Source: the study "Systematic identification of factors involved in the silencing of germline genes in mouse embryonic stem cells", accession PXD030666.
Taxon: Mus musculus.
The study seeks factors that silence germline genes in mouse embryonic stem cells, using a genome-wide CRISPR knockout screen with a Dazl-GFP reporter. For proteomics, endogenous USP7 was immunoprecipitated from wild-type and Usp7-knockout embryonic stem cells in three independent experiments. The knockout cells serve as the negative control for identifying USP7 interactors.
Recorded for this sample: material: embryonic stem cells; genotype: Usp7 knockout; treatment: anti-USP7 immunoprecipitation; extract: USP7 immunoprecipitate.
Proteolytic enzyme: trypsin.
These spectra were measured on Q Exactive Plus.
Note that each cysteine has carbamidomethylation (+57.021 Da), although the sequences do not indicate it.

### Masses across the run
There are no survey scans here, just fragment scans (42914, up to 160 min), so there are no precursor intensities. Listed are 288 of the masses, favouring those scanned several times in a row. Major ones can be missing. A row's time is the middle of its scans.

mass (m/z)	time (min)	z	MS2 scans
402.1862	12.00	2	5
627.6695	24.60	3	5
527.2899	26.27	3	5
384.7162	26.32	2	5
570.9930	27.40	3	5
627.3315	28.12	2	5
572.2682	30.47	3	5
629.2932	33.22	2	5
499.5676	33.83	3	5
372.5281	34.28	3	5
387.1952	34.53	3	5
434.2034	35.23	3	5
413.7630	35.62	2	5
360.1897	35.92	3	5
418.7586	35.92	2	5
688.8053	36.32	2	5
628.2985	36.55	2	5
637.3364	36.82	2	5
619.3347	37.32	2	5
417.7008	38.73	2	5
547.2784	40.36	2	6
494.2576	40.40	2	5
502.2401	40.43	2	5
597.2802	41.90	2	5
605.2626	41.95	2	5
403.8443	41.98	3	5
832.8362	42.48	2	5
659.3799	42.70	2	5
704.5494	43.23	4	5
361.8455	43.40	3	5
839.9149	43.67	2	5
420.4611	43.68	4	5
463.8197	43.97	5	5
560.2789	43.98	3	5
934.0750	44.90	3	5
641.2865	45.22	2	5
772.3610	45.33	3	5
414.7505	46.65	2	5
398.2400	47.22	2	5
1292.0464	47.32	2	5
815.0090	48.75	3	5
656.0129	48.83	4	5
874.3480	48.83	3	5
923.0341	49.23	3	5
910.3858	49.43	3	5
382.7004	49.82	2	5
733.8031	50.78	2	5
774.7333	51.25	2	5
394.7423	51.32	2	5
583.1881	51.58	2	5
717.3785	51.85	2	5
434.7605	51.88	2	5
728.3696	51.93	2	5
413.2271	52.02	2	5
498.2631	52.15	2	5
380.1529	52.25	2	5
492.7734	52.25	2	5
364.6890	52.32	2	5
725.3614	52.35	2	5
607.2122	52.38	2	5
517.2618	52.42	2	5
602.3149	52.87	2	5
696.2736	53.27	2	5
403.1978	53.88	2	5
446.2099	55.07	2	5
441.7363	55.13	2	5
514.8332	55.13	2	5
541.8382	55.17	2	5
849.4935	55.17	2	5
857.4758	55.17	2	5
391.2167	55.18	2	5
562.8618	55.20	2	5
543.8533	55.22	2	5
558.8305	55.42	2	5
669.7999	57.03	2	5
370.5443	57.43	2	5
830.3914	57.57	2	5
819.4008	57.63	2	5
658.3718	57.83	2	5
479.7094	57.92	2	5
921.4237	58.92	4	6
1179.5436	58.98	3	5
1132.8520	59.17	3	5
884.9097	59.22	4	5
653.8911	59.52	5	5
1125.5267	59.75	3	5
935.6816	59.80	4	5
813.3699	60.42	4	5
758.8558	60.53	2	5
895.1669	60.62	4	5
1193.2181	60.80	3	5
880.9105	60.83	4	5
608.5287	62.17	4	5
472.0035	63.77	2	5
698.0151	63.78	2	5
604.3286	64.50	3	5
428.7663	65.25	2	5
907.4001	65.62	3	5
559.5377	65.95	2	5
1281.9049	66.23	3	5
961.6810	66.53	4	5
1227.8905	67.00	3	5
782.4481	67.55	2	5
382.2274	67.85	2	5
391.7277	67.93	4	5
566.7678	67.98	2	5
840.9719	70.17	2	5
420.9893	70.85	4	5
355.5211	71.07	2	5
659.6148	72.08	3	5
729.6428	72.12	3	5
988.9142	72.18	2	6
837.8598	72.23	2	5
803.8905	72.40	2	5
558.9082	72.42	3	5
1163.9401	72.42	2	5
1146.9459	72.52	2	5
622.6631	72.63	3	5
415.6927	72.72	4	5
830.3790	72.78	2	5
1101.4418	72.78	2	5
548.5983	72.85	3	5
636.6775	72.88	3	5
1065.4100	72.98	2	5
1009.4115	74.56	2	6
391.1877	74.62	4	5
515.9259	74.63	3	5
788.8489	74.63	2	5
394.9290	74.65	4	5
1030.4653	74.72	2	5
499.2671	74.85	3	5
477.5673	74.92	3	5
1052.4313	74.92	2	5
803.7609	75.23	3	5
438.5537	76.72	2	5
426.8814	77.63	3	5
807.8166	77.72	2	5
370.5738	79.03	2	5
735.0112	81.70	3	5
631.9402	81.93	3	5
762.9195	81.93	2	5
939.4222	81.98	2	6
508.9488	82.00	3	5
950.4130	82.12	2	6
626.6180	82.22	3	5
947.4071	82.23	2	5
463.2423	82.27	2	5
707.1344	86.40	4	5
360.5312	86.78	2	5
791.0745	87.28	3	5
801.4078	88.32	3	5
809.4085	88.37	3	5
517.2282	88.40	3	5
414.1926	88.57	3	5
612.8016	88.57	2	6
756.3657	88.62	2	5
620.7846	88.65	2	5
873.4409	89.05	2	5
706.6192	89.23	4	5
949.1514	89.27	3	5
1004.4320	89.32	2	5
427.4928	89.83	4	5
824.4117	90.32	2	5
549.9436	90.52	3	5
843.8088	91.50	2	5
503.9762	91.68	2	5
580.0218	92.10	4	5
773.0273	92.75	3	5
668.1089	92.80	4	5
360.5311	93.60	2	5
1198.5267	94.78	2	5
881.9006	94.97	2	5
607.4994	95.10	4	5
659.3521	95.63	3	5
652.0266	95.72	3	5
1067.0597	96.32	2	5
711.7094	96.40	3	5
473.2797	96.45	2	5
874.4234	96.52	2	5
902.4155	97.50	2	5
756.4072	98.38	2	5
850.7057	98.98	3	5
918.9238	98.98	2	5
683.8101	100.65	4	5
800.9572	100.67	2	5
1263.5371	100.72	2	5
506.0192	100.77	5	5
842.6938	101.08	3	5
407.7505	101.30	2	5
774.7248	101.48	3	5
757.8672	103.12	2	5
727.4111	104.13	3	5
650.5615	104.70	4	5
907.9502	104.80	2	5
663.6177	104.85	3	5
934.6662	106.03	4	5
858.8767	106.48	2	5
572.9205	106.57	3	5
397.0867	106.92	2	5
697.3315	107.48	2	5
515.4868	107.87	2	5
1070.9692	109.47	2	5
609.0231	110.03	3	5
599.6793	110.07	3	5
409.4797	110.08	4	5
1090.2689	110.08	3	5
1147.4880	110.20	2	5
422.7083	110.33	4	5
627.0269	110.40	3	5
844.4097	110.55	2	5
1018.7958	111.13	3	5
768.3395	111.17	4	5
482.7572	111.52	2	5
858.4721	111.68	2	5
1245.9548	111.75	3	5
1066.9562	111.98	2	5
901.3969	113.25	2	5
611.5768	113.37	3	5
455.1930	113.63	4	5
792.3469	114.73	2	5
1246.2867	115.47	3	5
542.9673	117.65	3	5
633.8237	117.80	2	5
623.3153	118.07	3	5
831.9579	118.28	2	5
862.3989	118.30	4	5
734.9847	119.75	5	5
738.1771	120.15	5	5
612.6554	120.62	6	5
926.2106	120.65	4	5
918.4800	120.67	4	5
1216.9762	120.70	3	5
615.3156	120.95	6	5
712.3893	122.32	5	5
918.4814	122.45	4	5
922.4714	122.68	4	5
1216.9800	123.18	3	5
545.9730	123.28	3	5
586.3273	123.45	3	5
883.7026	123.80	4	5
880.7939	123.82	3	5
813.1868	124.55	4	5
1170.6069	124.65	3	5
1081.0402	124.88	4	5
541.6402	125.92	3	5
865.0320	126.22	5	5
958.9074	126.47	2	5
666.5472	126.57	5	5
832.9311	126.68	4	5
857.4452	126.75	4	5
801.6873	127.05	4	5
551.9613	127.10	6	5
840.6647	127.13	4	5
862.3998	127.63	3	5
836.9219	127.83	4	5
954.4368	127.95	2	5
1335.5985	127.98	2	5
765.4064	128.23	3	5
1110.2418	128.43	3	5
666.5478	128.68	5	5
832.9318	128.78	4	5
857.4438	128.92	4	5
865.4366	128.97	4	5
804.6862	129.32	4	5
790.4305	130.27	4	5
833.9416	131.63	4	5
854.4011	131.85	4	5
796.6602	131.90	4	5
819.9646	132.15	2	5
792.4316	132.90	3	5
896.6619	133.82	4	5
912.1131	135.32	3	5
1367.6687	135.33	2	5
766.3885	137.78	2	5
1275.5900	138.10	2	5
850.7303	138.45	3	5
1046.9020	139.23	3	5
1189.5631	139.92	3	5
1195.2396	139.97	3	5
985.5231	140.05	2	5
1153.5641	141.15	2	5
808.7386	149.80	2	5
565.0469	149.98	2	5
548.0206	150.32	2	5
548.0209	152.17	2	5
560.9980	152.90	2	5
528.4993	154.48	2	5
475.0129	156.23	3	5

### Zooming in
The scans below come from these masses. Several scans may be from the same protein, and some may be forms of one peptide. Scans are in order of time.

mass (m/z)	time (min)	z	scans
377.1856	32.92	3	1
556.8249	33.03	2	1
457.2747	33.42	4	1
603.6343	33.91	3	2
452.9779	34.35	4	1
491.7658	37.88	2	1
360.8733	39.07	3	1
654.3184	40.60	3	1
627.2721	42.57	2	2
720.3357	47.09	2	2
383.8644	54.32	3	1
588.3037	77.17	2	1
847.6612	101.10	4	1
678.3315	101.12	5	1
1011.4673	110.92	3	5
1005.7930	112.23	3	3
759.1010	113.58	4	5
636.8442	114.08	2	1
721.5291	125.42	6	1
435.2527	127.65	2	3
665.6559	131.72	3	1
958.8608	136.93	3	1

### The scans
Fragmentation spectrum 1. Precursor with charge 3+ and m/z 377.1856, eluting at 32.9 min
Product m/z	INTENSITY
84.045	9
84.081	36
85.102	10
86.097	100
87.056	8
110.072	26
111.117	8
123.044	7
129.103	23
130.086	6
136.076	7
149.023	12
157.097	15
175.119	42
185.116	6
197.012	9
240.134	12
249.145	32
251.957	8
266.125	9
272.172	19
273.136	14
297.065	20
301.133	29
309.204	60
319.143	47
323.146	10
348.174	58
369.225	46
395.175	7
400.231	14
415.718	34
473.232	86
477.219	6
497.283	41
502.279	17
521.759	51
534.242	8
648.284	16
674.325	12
Possible identities:
  SPDRPECIR	99%
What each peak is:
* 175.119 = y1 +R
* 674.325 = y5
* 415.718 = y6^2 +R
* 473.232 = y7^2 +D
* 521.759 = y8^2 +P
* 348.174 = y8^3
* 157.097 = a2
* 84.045 = E-H2O immonium
* 86.097 = L/I immonium

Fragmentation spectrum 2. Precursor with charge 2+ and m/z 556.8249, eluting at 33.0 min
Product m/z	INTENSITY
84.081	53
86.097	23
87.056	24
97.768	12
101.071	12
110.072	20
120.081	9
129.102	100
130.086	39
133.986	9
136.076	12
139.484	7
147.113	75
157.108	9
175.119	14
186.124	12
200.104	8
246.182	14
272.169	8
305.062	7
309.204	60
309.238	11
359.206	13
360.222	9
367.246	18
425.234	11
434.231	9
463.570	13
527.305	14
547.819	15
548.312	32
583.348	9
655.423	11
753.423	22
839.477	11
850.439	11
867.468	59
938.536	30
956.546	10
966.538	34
Possible identities:
  RPLPTSTNVK	99%
What each peak is:
* 147.113 = y1 +K
* 246.182 = y2 +V
* 360.222 = y3 +N
* 548.312 = y5 +ST
* 956.546 = y9
* 367.246 = b3 +RPL
* 753.423 = b7
* 867.468 = b8 +N
* 434.231 = b8^2
* 966.538 = b9 +V
* 129.102 = y1-H2O
* 130.086 = y1-NH3
* 938.536 = y9-H2O
* 850.439 = b8-NH3
* 425.234 = b8-H2O^2
* 839.477 = a8
* 547.819 = prec-H2O^2
* 84.081 = K-NH3 immonium
* 86.097 = L/I immonium
* 87.056 = N immonium

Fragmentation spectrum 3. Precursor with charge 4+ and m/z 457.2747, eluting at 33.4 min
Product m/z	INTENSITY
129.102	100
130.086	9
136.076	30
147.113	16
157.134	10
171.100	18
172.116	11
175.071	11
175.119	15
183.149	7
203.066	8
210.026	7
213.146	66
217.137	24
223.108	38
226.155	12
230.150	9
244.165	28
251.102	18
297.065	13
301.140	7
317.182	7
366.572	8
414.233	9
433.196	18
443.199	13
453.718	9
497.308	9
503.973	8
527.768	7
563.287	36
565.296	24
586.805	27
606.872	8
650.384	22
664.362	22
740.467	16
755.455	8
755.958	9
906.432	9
Possible identities:
  KSTPLSDTKKPSALKPK	99%
What each peak is:
* 147.113 = y1 +K
* 244.165 = y2 +P
* 740.467 = y7
* 366.572 = y10^3 +TKK
* 606.872 = y11^2 +D
* 650.384 = y12^2 +S
* 755.455 = y14^2 +PL
* 503.973 = y14^3
* 317.182 = b3 +KST
* 414.233 = b4 +P
* 129.102 = y1-H2O
* 130.086 = y1-NH3
* 226.155 = y2-H2O
* 755.958 = y14^2 iso1

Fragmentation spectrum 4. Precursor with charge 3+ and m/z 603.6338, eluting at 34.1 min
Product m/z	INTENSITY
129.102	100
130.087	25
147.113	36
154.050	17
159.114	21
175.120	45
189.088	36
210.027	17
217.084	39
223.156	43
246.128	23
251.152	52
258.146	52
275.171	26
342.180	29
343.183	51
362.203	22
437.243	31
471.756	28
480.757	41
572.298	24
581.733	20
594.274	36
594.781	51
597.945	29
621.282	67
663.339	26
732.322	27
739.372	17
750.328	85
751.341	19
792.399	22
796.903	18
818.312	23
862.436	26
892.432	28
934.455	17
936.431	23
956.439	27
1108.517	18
Possible identities:
  NKHHALTASVEGSSDQK	90%
What each peak is:
* 147.113 = y1 +K
* 275.171 = y2 +Q
* 621.282 = y6
* 750.328 = y7 +E
* 936.431 = y9 +SV
* 1108.517 = y11 +TA
* 437.243 = b8^2
* 480.757 = b9^2 +S
* 129.102 = y1-H2O
* 130.087 = y1-NH3
* 258.146 = y2-NH3
* 732.322 = y7-H2O
* 471.756 = b9-H2O^2

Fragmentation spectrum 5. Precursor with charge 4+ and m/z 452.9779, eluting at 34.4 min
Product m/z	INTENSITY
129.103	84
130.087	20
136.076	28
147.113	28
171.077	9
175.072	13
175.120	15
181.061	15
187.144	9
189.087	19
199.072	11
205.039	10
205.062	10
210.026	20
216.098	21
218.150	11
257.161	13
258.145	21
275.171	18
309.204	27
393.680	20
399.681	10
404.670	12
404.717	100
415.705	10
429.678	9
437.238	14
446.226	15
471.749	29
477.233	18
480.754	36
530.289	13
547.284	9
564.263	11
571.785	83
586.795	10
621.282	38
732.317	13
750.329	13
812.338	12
Same neutral mass as scan 4, at another charge and at about the same time. Shared peaks include that scan's b8^2, b9^2, y1, y2, y6 and y7.
Possible identities:
  NKHHALTASVEGSSDQK	99%
What each peak is:
* 147.113 = y1 +K
* 275.171 = y2 +Q
* 477.233 = y4 +SD
* 564.263 = y5 +S
* 621.282 = y6 +G
* 750.329 = y7 +E
* 437.238 = b8^2
* 480.754 = b9^2 +S
* 530.289 = b10^2 +V
* 129.103 = y1-H2O
* 130.087 = y1-NH3
* 257.161 = y2-H2O
* 258.145 = y2-NH3
* 732.317 = y7-H2O
* 471.749 = b9-H2O^2

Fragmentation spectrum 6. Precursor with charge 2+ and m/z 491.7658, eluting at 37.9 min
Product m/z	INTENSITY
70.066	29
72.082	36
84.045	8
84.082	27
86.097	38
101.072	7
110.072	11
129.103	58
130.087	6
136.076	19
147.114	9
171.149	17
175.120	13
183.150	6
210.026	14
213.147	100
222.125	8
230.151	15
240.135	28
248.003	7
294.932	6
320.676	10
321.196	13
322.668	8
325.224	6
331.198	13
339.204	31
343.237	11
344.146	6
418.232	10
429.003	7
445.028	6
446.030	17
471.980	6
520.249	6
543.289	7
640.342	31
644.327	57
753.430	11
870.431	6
Possible identities:
  (pyro)-QKVPESPSK	99%
What each peak is:
* 147.114 = y1 +K
* 331.198 = y3 +PS
* 418.232 = y4 +S
* 644.327 = y6 +PE
* 322.668 = y6^2
* 240.135 = b2 +(pyro)-QK
* 339.204 = b3 +V
* 129.103 = y1-H2O
* 130.087 = y1-NH3
* 222.125 = b2-H2O
* 321.196 = b3-H2O
* 84.045 = a1
* 325.224 = int. KVP
* 70.066 = P immonium
* 72.082 = V immonium
* 84.082 = K-NH3 immonium
* 101.072 = Q immonium

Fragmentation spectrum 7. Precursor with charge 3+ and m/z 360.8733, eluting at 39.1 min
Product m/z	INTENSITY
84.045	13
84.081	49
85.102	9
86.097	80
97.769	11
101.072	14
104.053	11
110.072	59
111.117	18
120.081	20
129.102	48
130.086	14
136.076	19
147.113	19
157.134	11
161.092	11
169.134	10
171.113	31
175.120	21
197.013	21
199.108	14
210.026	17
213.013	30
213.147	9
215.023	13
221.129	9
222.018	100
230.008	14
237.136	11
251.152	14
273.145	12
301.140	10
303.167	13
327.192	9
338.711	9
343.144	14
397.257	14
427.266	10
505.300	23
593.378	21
Possible identities:
  TPTSTPVHLK	90%
What each peak is:
* 147.113 = y1 +K
* 397.257 = y3 +HL
* 593.378 = y5 +PV
* 327.192 = y9^3
* 199.108 = b2 +TP
* 129.102 = y1-H2O
* 130.086 = y1-NH3
* 338.711 = y6-H2O^2
* 171.113 = a2
* 84.081 = K-NH3 immonium
* 86.097 = L/I immonium
* 110.072 = H immonium

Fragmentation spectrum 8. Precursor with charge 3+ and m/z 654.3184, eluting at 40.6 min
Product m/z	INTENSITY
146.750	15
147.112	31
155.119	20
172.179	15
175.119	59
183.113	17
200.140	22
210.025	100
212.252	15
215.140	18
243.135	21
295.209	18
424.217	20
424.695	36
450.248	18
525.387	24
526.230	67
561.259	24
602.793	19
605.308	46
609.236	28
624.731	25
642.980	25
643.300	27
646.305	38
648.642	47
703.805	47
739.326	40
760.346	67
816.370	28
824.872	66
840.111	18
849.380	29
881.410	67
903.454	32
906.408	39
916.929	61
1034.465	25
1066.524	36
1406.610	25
Possible identities:
  KAIEIDEQQGCKEQER	99%
What each peak is:
* 175.119 = y1 +R
* 561.259 = y4 +EQE
* 849.380 = y6 +CK
* 906.408 = y7 +G
* 1034.465 = y8 +Q
* 1406.610 = y11 +DEQ
* 703.805 = y11^2
* 760.346 = y12^2 +I
* 824.872 = y13^2 +E
* 881.410 = y14^2 +I
* 916.929 = y15^2 +A
* 200.140 = b2 +KA
* 183.113 = b2-NH3
* 295.209 = b3-H2O
* 648.642 = prec-NH3^3
* 215.140 = int. IE-CO
* 243.135 = int. IE

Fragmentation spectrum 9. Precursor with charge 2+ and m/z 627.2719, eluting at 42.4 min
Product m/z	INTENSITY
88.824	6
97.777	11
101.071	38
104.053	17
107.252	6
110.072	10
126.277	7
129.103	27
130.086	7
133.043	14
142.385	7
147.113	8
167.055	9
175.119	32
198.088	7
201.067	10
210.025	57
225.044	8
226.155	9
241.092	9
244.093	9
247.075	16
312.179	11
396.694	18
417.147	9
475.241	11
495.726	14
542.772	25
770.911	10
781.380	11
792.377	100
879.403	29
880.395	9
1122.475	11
Possible identities:
  MDQSPGYYHR	99%
What each peak is:
* 175.119 = y1 +R
* 312.179 = y2 +H
* 475.241 = y3 +Y
* 792.377 = y6 +PGY
* 396.694 = y6^2
* 879.403 = y7 +S
* 247.075 = b2 +MD
* 495.726 = y8-NH3^2
* 244.093 = int. DQ
* 101.071 = Q immonium
* 104.053 = M immonium
* 110.072 = H immonium

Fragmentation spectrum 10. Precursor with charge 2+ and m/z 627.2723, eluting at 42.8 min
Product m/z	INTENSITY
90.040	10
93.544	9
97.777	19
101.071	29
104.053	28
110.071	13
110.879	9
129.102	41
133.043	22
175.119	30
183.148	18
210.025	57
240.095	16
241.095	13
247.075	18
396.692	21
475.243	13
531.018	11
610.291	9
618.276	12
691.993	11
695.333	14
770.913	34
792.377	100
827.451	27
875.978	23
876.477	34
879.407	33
Same precursor as scan 9 and at about the same time. Recurring here: scan 9's b2, y1, y3, y6, y6^2 and y7.
Possible identities:
  MDQSPGYYHR	99%
What each peak is:
* 175.119 = y1 +R
* 475.243 = y3 +YH
* 695.333 = y5 +GY
* 792.377 = y6 +P
* 396.692 = y6^2
* 879.407 = y7 +S
* 247.075 = b2 +MD
* 618.276 = prec-H2O^2
* 101.071 = Q immonium
* 104.053 = M immonium
* 110.071 = H immonium

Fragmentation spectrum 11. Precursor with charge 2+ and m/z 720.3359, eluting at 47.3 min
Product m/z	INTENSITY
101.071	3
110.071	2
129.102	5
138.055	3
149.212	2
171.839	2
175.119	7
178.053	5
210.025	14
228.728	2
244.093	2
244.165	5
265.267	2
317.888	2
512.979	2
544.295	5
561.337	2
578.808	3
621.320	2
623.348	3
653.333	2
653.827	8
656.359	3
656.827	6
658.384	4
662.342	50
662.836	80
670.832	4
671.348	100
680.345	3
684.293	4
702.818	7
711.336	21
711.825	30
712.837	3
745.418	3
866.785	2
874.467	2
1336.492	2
Possible identities: none found

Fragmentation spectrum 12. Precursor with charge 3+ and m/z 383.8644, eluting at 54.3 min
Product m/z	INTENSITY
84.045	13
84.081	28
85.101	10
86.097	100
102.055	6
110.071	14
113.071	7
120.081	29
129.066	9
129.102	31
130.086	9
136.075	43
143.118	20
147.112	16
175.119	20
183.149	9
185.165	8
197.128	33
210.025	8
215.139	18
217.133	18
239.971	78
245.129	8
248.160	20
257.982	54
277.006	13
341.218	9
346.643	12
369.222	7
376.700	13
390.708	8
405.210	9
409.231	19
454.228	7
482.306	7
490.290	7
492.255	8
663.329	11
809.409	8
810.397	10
Possible identities:
  ELPFGDKDTK	90%
What each peak is:
* 147.112 = y1 +K
* 248.160 = y2 +T
* 663.329 = y6
* 810.397 = y7 +F
* 454.228 = y8^2 +P
* 129.102 = y1-H2O
* 130.086 = y1-NH3
* 102.055 = a1
* 215.139 = a2
* 84.045 = E-H2O immonium
* 84.081 = K-NH3 immonium
* 86.097 = L/I immonium
* 120.081 = F immonium

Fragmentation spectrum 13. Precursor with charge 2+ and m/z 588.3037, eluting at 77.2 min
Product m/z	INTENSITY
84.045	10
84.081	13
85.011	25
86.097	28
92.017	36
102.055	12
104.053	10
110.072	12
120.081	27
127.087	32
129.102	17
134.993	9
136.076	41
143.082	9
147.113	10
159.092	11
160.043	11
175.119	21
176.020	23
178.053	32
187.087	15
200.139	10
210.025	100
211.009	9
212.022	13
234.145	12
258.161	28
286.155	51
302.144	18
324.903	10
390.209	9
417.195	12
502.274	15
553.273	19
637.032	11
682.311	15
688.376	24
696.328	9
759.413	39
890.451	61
Possible identities:
  VWMAVSGAQAR	99%
What each peak is:
* 175.119 = y1 +R
* 502.274 = y5
* 688.376 = y7 +VS
* 759.413 = y8 +A
* 890.451 = y9 +M
* 286.155 = b2 +VW
* 417.195 = b3 +M
* 258.161 = a2
* 84.045 = Q-NH3 immonium
* 104.053 = M immonium
* 159.092 = W immonium

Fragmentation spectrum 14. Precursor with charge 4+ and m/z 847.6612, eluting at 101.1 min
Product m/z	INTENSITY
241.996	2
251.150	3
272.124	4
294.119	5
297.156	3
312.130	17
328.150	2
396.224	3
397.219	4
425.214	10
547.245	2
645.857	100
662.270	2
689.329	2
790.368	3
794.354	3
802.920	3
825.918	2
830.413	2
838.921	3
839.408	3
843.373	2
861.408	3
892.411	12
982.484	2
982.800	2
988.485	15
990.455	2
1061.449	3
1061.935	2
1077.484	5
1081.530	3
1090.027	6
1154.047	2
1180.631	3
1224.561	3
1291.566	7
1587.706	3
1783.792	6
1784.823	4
Possible identities:
  SSHLPTEVTEKPQAVPVSFEFSEAKDENER	90%
What each peak is:
* 547.245 = y4
* 662.270 = y5 +D
* 790.368 = y6 +K
* 861.408 = y7 +A
* 990.455 = y8 +E
* 1077.484 = y9 +S
* 1224.561 = y10 +F
* 1587.706 = y13 +SFE
* 794.354 = y13^2
* 1783.792 = y15 +PV
* 892.411 = y15^2
* 1090.027 = y19^2
* 1154.047 = y20^2 +K
* 988.485 = y26^3
* 312.130 = b3 +SSH
* 425.214 = b4 +L
* 1081.530 = b10
* 802.920 = b15^2
* 294.119 = b3-H2O
* 397.219 = a4
* 297.156 = int. PQA
* 328.150 = int. PTE
* 396.224 = int. PQAV

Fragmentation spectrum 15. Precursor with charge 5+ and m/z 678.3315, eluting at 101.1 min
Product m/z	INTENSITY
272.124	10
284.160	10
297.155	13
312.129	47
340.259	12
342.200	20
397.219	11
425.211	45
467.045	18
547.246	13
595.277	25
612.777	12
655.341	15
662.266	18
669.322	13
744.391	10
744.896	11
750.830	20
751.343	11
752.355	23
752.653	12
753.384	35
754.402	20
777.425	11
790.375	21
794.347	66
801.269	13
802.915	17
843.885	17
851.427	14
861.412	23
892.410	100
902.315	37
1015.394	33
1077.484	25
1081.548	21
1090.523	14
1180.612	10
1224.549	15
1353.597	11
Same neutral mass as scan 14, in a different charge state and at about the same time. Recurring here: scan 14's y4, y5, y6, y7, y9, y10, y13^2 and y15^2.
Possible identities:
  SSHLPTEVTEKPQAVPVSFEFSEAKDENER	99%
What each peak is:
* 547.246 = y4
* 662.266 = y5 +D
* 790.375 = y6 +K
* 861.412 = y7 +A
* 1077.484 = y9 +SE
* 1224.549 = y10 +F
* 612.777 = y10^2
* 1353.597 = y11 +E
* 750.830 = y12^2 +F
* 794.347 = y13^2 +S
* 843.885 = y14^2 +V
* 892.410 = y15^2 +P
* 595.277 = y15^3
* 312.129 = b3 +SSH
* 425.211 = b4 +L
* 752.355 = b7 +PTE
* 851.427 = b8 +V
* 753.384 = b14^2
* 802.915 = b15^2 +V
* 744.391 = b14-H2O^2
* 397.219 = a4
* 284.160 = int. PVS
* 297.155 = int. PQA
* 744.896 = b14-H2O^2 iso1

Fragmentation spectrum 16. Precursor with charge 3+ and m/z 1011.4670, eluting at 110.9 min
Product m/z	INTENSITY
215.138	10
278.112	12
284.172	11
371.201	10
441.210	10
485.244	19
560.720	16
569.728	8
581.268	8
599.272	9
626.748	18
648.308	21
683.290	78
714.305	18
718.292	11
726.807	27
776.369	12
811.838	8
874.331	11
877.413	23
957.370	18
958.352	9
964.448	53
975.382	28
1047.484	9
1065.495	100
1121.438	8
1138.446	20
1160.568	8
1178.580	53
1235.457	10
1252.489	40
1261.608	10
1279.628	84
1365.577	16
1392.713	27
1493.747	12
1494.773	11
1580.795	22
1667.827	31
Possible identities:
  PTQNSADCTYNLSSTLTLTSTQYNSHK	40%
  TPQNSADCTYNLSSTLTLTSTQYNSHK	35%
The peaks leave doubt about the order of one residue pair.
What each peak is for the leading candidate:
* 284.172 = y2 +HK
* 371.201 = y3 +S
* 485.244 = y4 +N
* 648.308 = y5 +Y
* 776.369 = y6 +Q
* 877.413 = y7 +T
* 964.448 = y8 +S
* 1065.495 = y9 +T
* 1178.580 = y10 +L
* 1279.628 = y11 +T
* 1392.713 = y12 +L
* 1493.747 = y13 +T
* 1580.795 = y14 +S
* 1667.827 = y15 +S
* 441.210 = b4
* 599.272 = b6 +SA
* 714.305 = b7 +D
* 874.331 = b8 +C
* 975.382 = b9 +T
* 1138.446 = b10 +Y
* 1252.489 = b11 +N
* 1365.577 = b12 +L
* 1047.484 = y9-H2O
* 1160.568 = y10-H2O
* 1261.608 = y11-H2O
* 581.268 = b6-H2O
* 957.370 = b9-H2O
* 958.352 = b9-NH3
* 1235.457 = b11-NH3
* 215.138 = int. TL
* 278.112 = int. YN

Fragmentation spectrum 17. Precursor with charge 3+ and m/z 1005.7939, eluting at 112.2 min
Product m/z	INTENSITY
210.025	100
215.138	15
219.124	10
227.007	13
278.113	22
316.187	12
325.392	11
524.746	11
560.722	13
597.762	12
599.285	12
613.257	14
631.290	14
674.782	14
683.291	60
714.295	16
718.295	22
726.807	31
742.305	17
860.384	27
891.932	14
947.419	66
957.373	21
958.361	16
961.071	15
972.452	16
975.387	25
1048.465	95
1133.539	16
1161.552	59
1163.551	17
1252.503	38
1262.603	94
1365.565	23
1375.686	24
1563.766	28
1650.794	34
Possible identities:
  TPQNSADCTYNLSSTLTLTSTQYN(-nh3)SHK	30%
  TPQNSADCTYNLSSTLTLTSTQ(-nh3)YNSHK	5%
The fragments leave the site open.
What each peak is for the leading candidate:
* 631.290 = y5
* 860.384 = y7 +TQ
* 947.419 = y8 +S
* 1048.465 = y9 +T
* 524.746 = y9^2
* 1161.552 = y10 +L
* 1262.603 = y11 +T
* 1375.686 = y12 +L
* 1563.766 = y14 +ST
* 1650.794 = y15 +S
* 599.285 = b6
* 714.295 = b7 +D
* 975.387 = b9 +CT
* 1252.503 = b11 +YN
* 1365.565 = b12 +L
* 742.305 = y6-NH3
* 957.373 = b9-H2O
* 958.361 = b9-NH3
* 215.138 = int. TL
* 278.113 = int. YN
* 316.187 = int. TLT
* 613.257 = int. PQNSAD

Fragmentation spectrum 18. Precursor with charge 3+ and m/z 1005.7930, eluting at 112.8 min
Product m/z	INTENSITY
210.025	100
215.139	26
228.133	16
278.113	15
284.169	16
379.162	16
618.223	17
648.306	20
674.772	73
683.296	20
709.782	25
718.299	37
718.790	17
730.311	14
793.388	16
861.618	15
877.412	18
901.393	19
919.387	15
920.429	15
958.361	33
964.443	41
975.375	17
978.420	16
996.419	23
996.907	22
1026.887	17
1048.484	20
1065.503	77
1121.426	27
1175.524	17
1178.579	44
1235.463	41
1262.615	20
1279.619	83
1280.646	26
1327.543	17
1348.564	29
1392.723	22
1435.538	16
Possible identities:
  TPQN(-nh3)SADCTYNLSSTLTLTSTQYNSHK	15%
  TPQ(-nh3)NSADCTYNLSSTLTLTSTQYNSHK	10%
  TPQNSADCTYN(-nh3)LSSTLTLTSTQYNSHK	10%
The fragments leave the site open.
What each peak is for the leading candidate:
* 284.169 = y2 +HK
* 648.306 = y5 +YNS
* 877.412 = y7 +TQ
* 964.443 = y8 +S
* 1065.503 = y9 +T
* 1178.579 = y10 +L
* 1279.619 = y11 +T
* 1392.723 = y12 +L
* 958.361 = b9
* 1121.426 = b10 +Y
* 1235.463 = b11 +N
* 1348.564 = b12 +L
* 1048.484 = y9-NH3
* 1262.615 = y11-NH3
* 215.139 = int. TL
* 228.133 = int. NL
* 278.113 = int. YN
* 379.162 = int. TYN

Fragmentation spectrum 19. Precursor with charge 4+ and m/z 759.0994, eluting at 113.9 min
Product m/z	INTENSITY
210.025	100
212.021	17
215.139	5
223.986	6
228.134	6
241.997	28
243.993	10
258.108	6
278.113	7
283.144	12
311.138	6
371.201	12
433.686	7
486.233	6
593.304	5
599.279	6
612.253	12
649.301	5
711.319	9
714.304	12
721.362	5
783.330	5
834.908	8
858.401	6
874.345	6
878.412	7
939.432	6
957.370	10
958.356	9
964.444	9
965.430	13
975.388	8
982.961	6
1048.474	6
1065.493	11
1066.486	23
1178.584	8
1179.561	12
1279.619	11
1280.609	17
Possible identities:
  TPQNSADCTYNLSSTLTLTSTQYN(deam)SHK	98%
What each peak is:
* 371.201 = y3 +SHK
* 486.233 = y4 +N(deam)
* 649.301 = y5 +Y
* 878.412 = y7 +TQ
* 965.430 = y8 +S
* 1066.486 = y9 +T
* 1179.561 = y10 +L
* 1280.609 = y11 +T
* 834.908 = y15^2
* 599.279 = b6
* 714.304 = b7 +D
* 874.345 = b8 +C
* 975.388 = b9 +T
* 1048.474 = y9-H2O
* 957.370 = b9-H2O
* 958.356 = b9-NH3

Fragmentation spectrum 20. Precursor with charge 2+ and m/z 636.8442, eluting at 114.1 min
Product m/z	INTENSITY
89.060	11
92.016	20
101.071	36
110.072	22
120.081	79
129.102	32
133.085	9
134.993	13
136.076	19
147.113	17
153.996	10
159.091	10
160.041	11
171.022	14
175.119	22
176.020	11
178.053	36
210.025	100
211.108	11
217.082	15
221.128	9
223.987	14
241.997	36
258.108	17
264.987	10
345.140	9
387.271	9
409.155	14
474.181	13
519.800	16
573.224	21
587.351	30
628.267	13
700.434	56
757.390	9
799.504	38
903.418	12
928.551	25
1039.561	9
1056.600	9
Possible identities:
  TDQEVLAELVR	99%
What each peak is:
* 175.119 = y1 +R
* 387.271 = y3 +LV
* 587.351 = y5 +AE
* 700.434 = y6 +L
* 799.504 = y7 +V
* 928.551 = y8 +E
* 1056.600 = y9 +Q
* 217.082 = b2 +TD
* 345.140 = b3 +Q
* 474.181 = b4 +E
* 519.800 = y9-H2O^2
* 101.071 = Q immonium

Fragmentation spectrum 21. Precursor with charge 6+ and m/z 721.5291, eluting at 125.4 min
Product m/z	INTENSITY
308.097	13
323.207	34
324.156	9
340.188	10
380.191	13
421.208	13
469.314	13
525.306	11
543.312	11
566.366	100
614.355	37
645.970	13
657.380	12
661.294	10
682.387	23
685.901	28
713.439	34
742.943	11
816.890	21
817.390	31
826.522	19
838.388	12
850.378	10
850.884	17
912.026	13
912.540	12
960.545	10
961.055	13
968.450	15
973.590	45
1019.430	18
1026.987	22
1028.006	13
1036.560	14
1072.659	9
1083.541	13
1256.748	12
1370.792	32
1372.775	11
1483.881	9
Possible identities: not identified

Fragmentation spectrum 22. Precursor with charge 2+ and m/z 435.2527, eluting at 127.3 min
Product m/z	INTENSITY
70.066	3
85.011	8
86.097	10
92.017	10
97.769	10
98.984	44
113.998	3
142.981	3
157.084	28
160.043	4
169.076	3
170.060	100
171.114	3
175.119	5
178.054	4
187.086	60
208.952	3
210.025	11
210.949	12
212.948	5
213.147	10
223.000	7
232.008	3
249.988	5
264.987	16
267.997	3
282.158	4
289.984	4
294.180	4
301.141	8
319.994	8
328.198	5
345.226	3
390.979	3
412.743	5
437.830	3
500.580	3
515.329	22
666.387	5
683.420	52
Possible identities: no peptide assigned

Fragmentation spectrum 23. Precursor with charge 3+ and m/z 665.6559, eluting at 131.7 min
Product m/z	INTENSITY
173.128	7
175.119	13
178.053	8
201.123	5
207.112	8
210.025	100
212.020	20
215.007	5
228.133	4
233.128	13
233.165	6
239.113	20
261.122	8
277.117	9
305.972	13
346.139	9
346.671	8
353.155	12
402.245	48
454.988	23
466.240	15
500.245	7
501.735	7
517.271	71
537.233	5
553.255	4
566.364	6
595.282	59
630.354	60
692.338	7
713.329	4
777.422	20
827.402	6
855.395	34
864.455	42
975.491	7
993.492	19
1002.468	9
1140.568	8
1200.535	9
Possible identities:
  THNLEPYFESFIN(deam)NLR	98%
What each peak is:
* 175.119 = y1 +R
* 402.245 = y3 +NL
* 517.271 = y4 +N(deam)
* 630.354 = y5 +I
* 777.422 = y6 +F
* 864.455 = y7 +S
* 993.492 = y8 +E
* 1140.568 = y9 +F
* 239.113 = b2 +TH
* 353.155 = b3 +N
* 466.240 = b4 +L
* 595.282 = b5 +E
* 692.338 = b6 +P
* 346.671 = b6^2
* 855.395 = b7 +Y
* 1002.468 = b8 +F
* 501.735 = b8^2
* 500.245 = y4-NH3
* 975.491 = y8-H2O
* 1200.535 = b10-H2O
* 827.402 = a7
* 228.133 = int. NL
* 233.128 = int. PY-CO
* 261.122 = int. PY
* 277.117 = int. FE
* 537.233 = int. EPYF

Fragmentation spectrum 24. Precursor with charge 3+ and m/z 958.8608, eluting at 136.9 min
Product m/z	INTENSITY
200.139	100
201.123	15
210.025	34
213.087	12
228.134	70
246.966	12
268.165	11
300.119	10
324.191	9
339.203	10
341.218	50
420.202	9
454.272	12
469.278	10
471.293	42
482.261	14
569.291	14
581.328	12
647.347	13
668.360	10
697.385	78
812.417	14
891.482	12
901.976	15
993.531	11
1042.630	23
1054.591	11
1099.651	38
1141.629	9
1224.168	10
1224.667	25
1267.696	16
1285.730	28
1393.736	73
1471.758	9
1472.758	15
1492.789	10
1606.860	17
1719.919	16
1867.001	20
Possible identities:
  NLISPDLGVVFLNVPENLKDPEPNIK	90%
What each peak is:
* 471.293 = y4
* 697.385 = y6 +PE
* 812.417 = y7 +D
* 1393.736 = y12
* 1492.789 = y13 +V
* 1606.860 = y14 +N
* 1719.919 = y15 +L
* 1867.001 = y16 +F
* 1224.168 = y22^2
* 1267.696 = y23^2 +S
* 228.134 = b2 +NL
* 341.218 = b3 +I
* 454.272 = y4-NH3
* 324.191 = b3-NH3
* 891.482 = b9-H2O
* 200.139 = a2
* 201.123 = int. IS
* 213.087 = int. PD
* 300.119 = int. SPD
* 482.261 = int. PDLGV
* 581.328 = int. PDLGVV
* 1224.667 = y22^2 iso1

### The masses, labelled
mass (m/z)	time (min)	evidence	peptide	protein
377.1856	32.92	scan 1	SPDRPECIR	Med13
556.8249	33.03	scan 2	RPLPTSTNVK	Med13
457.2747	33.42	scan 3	KSTPLSDTKKPSALKPK	Map1b
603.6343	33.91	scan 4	NKHHALTASVEGSSDQK	Alg13
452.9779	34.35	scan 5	NKHHALTASVEGSSDQK	Alg13
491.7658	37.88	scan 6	(pyro)-QKVPESPSK	Alg13
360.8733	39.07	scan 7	TPTSTPVHLK	Yeats2
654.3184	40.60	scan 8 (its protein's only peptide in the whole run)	KAIEIDEQQGCKEQER	Fgfr1op2 (rests on one peptide)
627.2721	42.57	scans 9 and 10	MDQSPGYYHR	Grtp1
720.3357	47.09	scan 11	unknown	-
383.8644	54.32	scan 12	ELPFGDKDTK	Csde1
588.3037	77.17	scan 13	VWMAVSGAQAR	Grtp1
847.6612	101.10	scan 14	SSHLPTEVTEKPQAVPVSFEFSEAKDENER	Map1b
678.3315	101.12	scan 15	SSHLPTEVTEKPQAVPVSFEFSEAKDENER	Map1b
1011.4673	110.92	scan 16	PTQNSADCTYNLSSTLTLTSTQYNSHK (only a guess)	-
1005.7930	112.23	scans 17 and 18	TPQNSADCTYNLSSTLTLTSTQYN(-nh3)SHK (only a guess)	-
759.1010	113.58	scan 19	TPQNSADCTYNLSSTLTLTSTQYN(deam)SHK	-
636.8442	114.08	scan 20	TDQEVLAELVR	Grtp1
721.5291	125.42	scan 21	unknown	-
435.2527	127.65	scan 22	unknown	-
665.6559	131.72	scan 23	THNLEPYFESFIN(deam)NLR	KRT1 of Homo sapiens (or a close relative), a contaminant
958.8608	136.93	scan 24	NLISPDLGVVFLNVPENLKDPEPNIK	Map1b

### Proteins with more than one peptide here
- Scans 1 and 2: 2 peptides of Mediator of RNA polymerase II transcription subunit 13 (Med13, Q5SWW4). These scans cover residues 1721-1730 and 1747-1755 of its 2171 residues.
- Scans 3, 14, 15 and 24: 3 peptides of Microtubule-associated protein 1B (Map1b, P14873). These scans cover residues 348-373, 739-755 and 1340-1369 of its 2464 residues.
- Scans 4, 5 and 6: 2 peptides of UDP-N-acetylglucosamine transferase subunit ALG13 (Alg13, Q9D8C3). These scans cover residues 389-405 and 435-443 of its 1166 residues.
- Scans 9, 10, 13 and 20: 3 peptides of Growth hormone-regulated TBC protein 1 (Grtp1, Q9D3N8). These scans cover residues 83-103 and 222-232 of its 359 residues.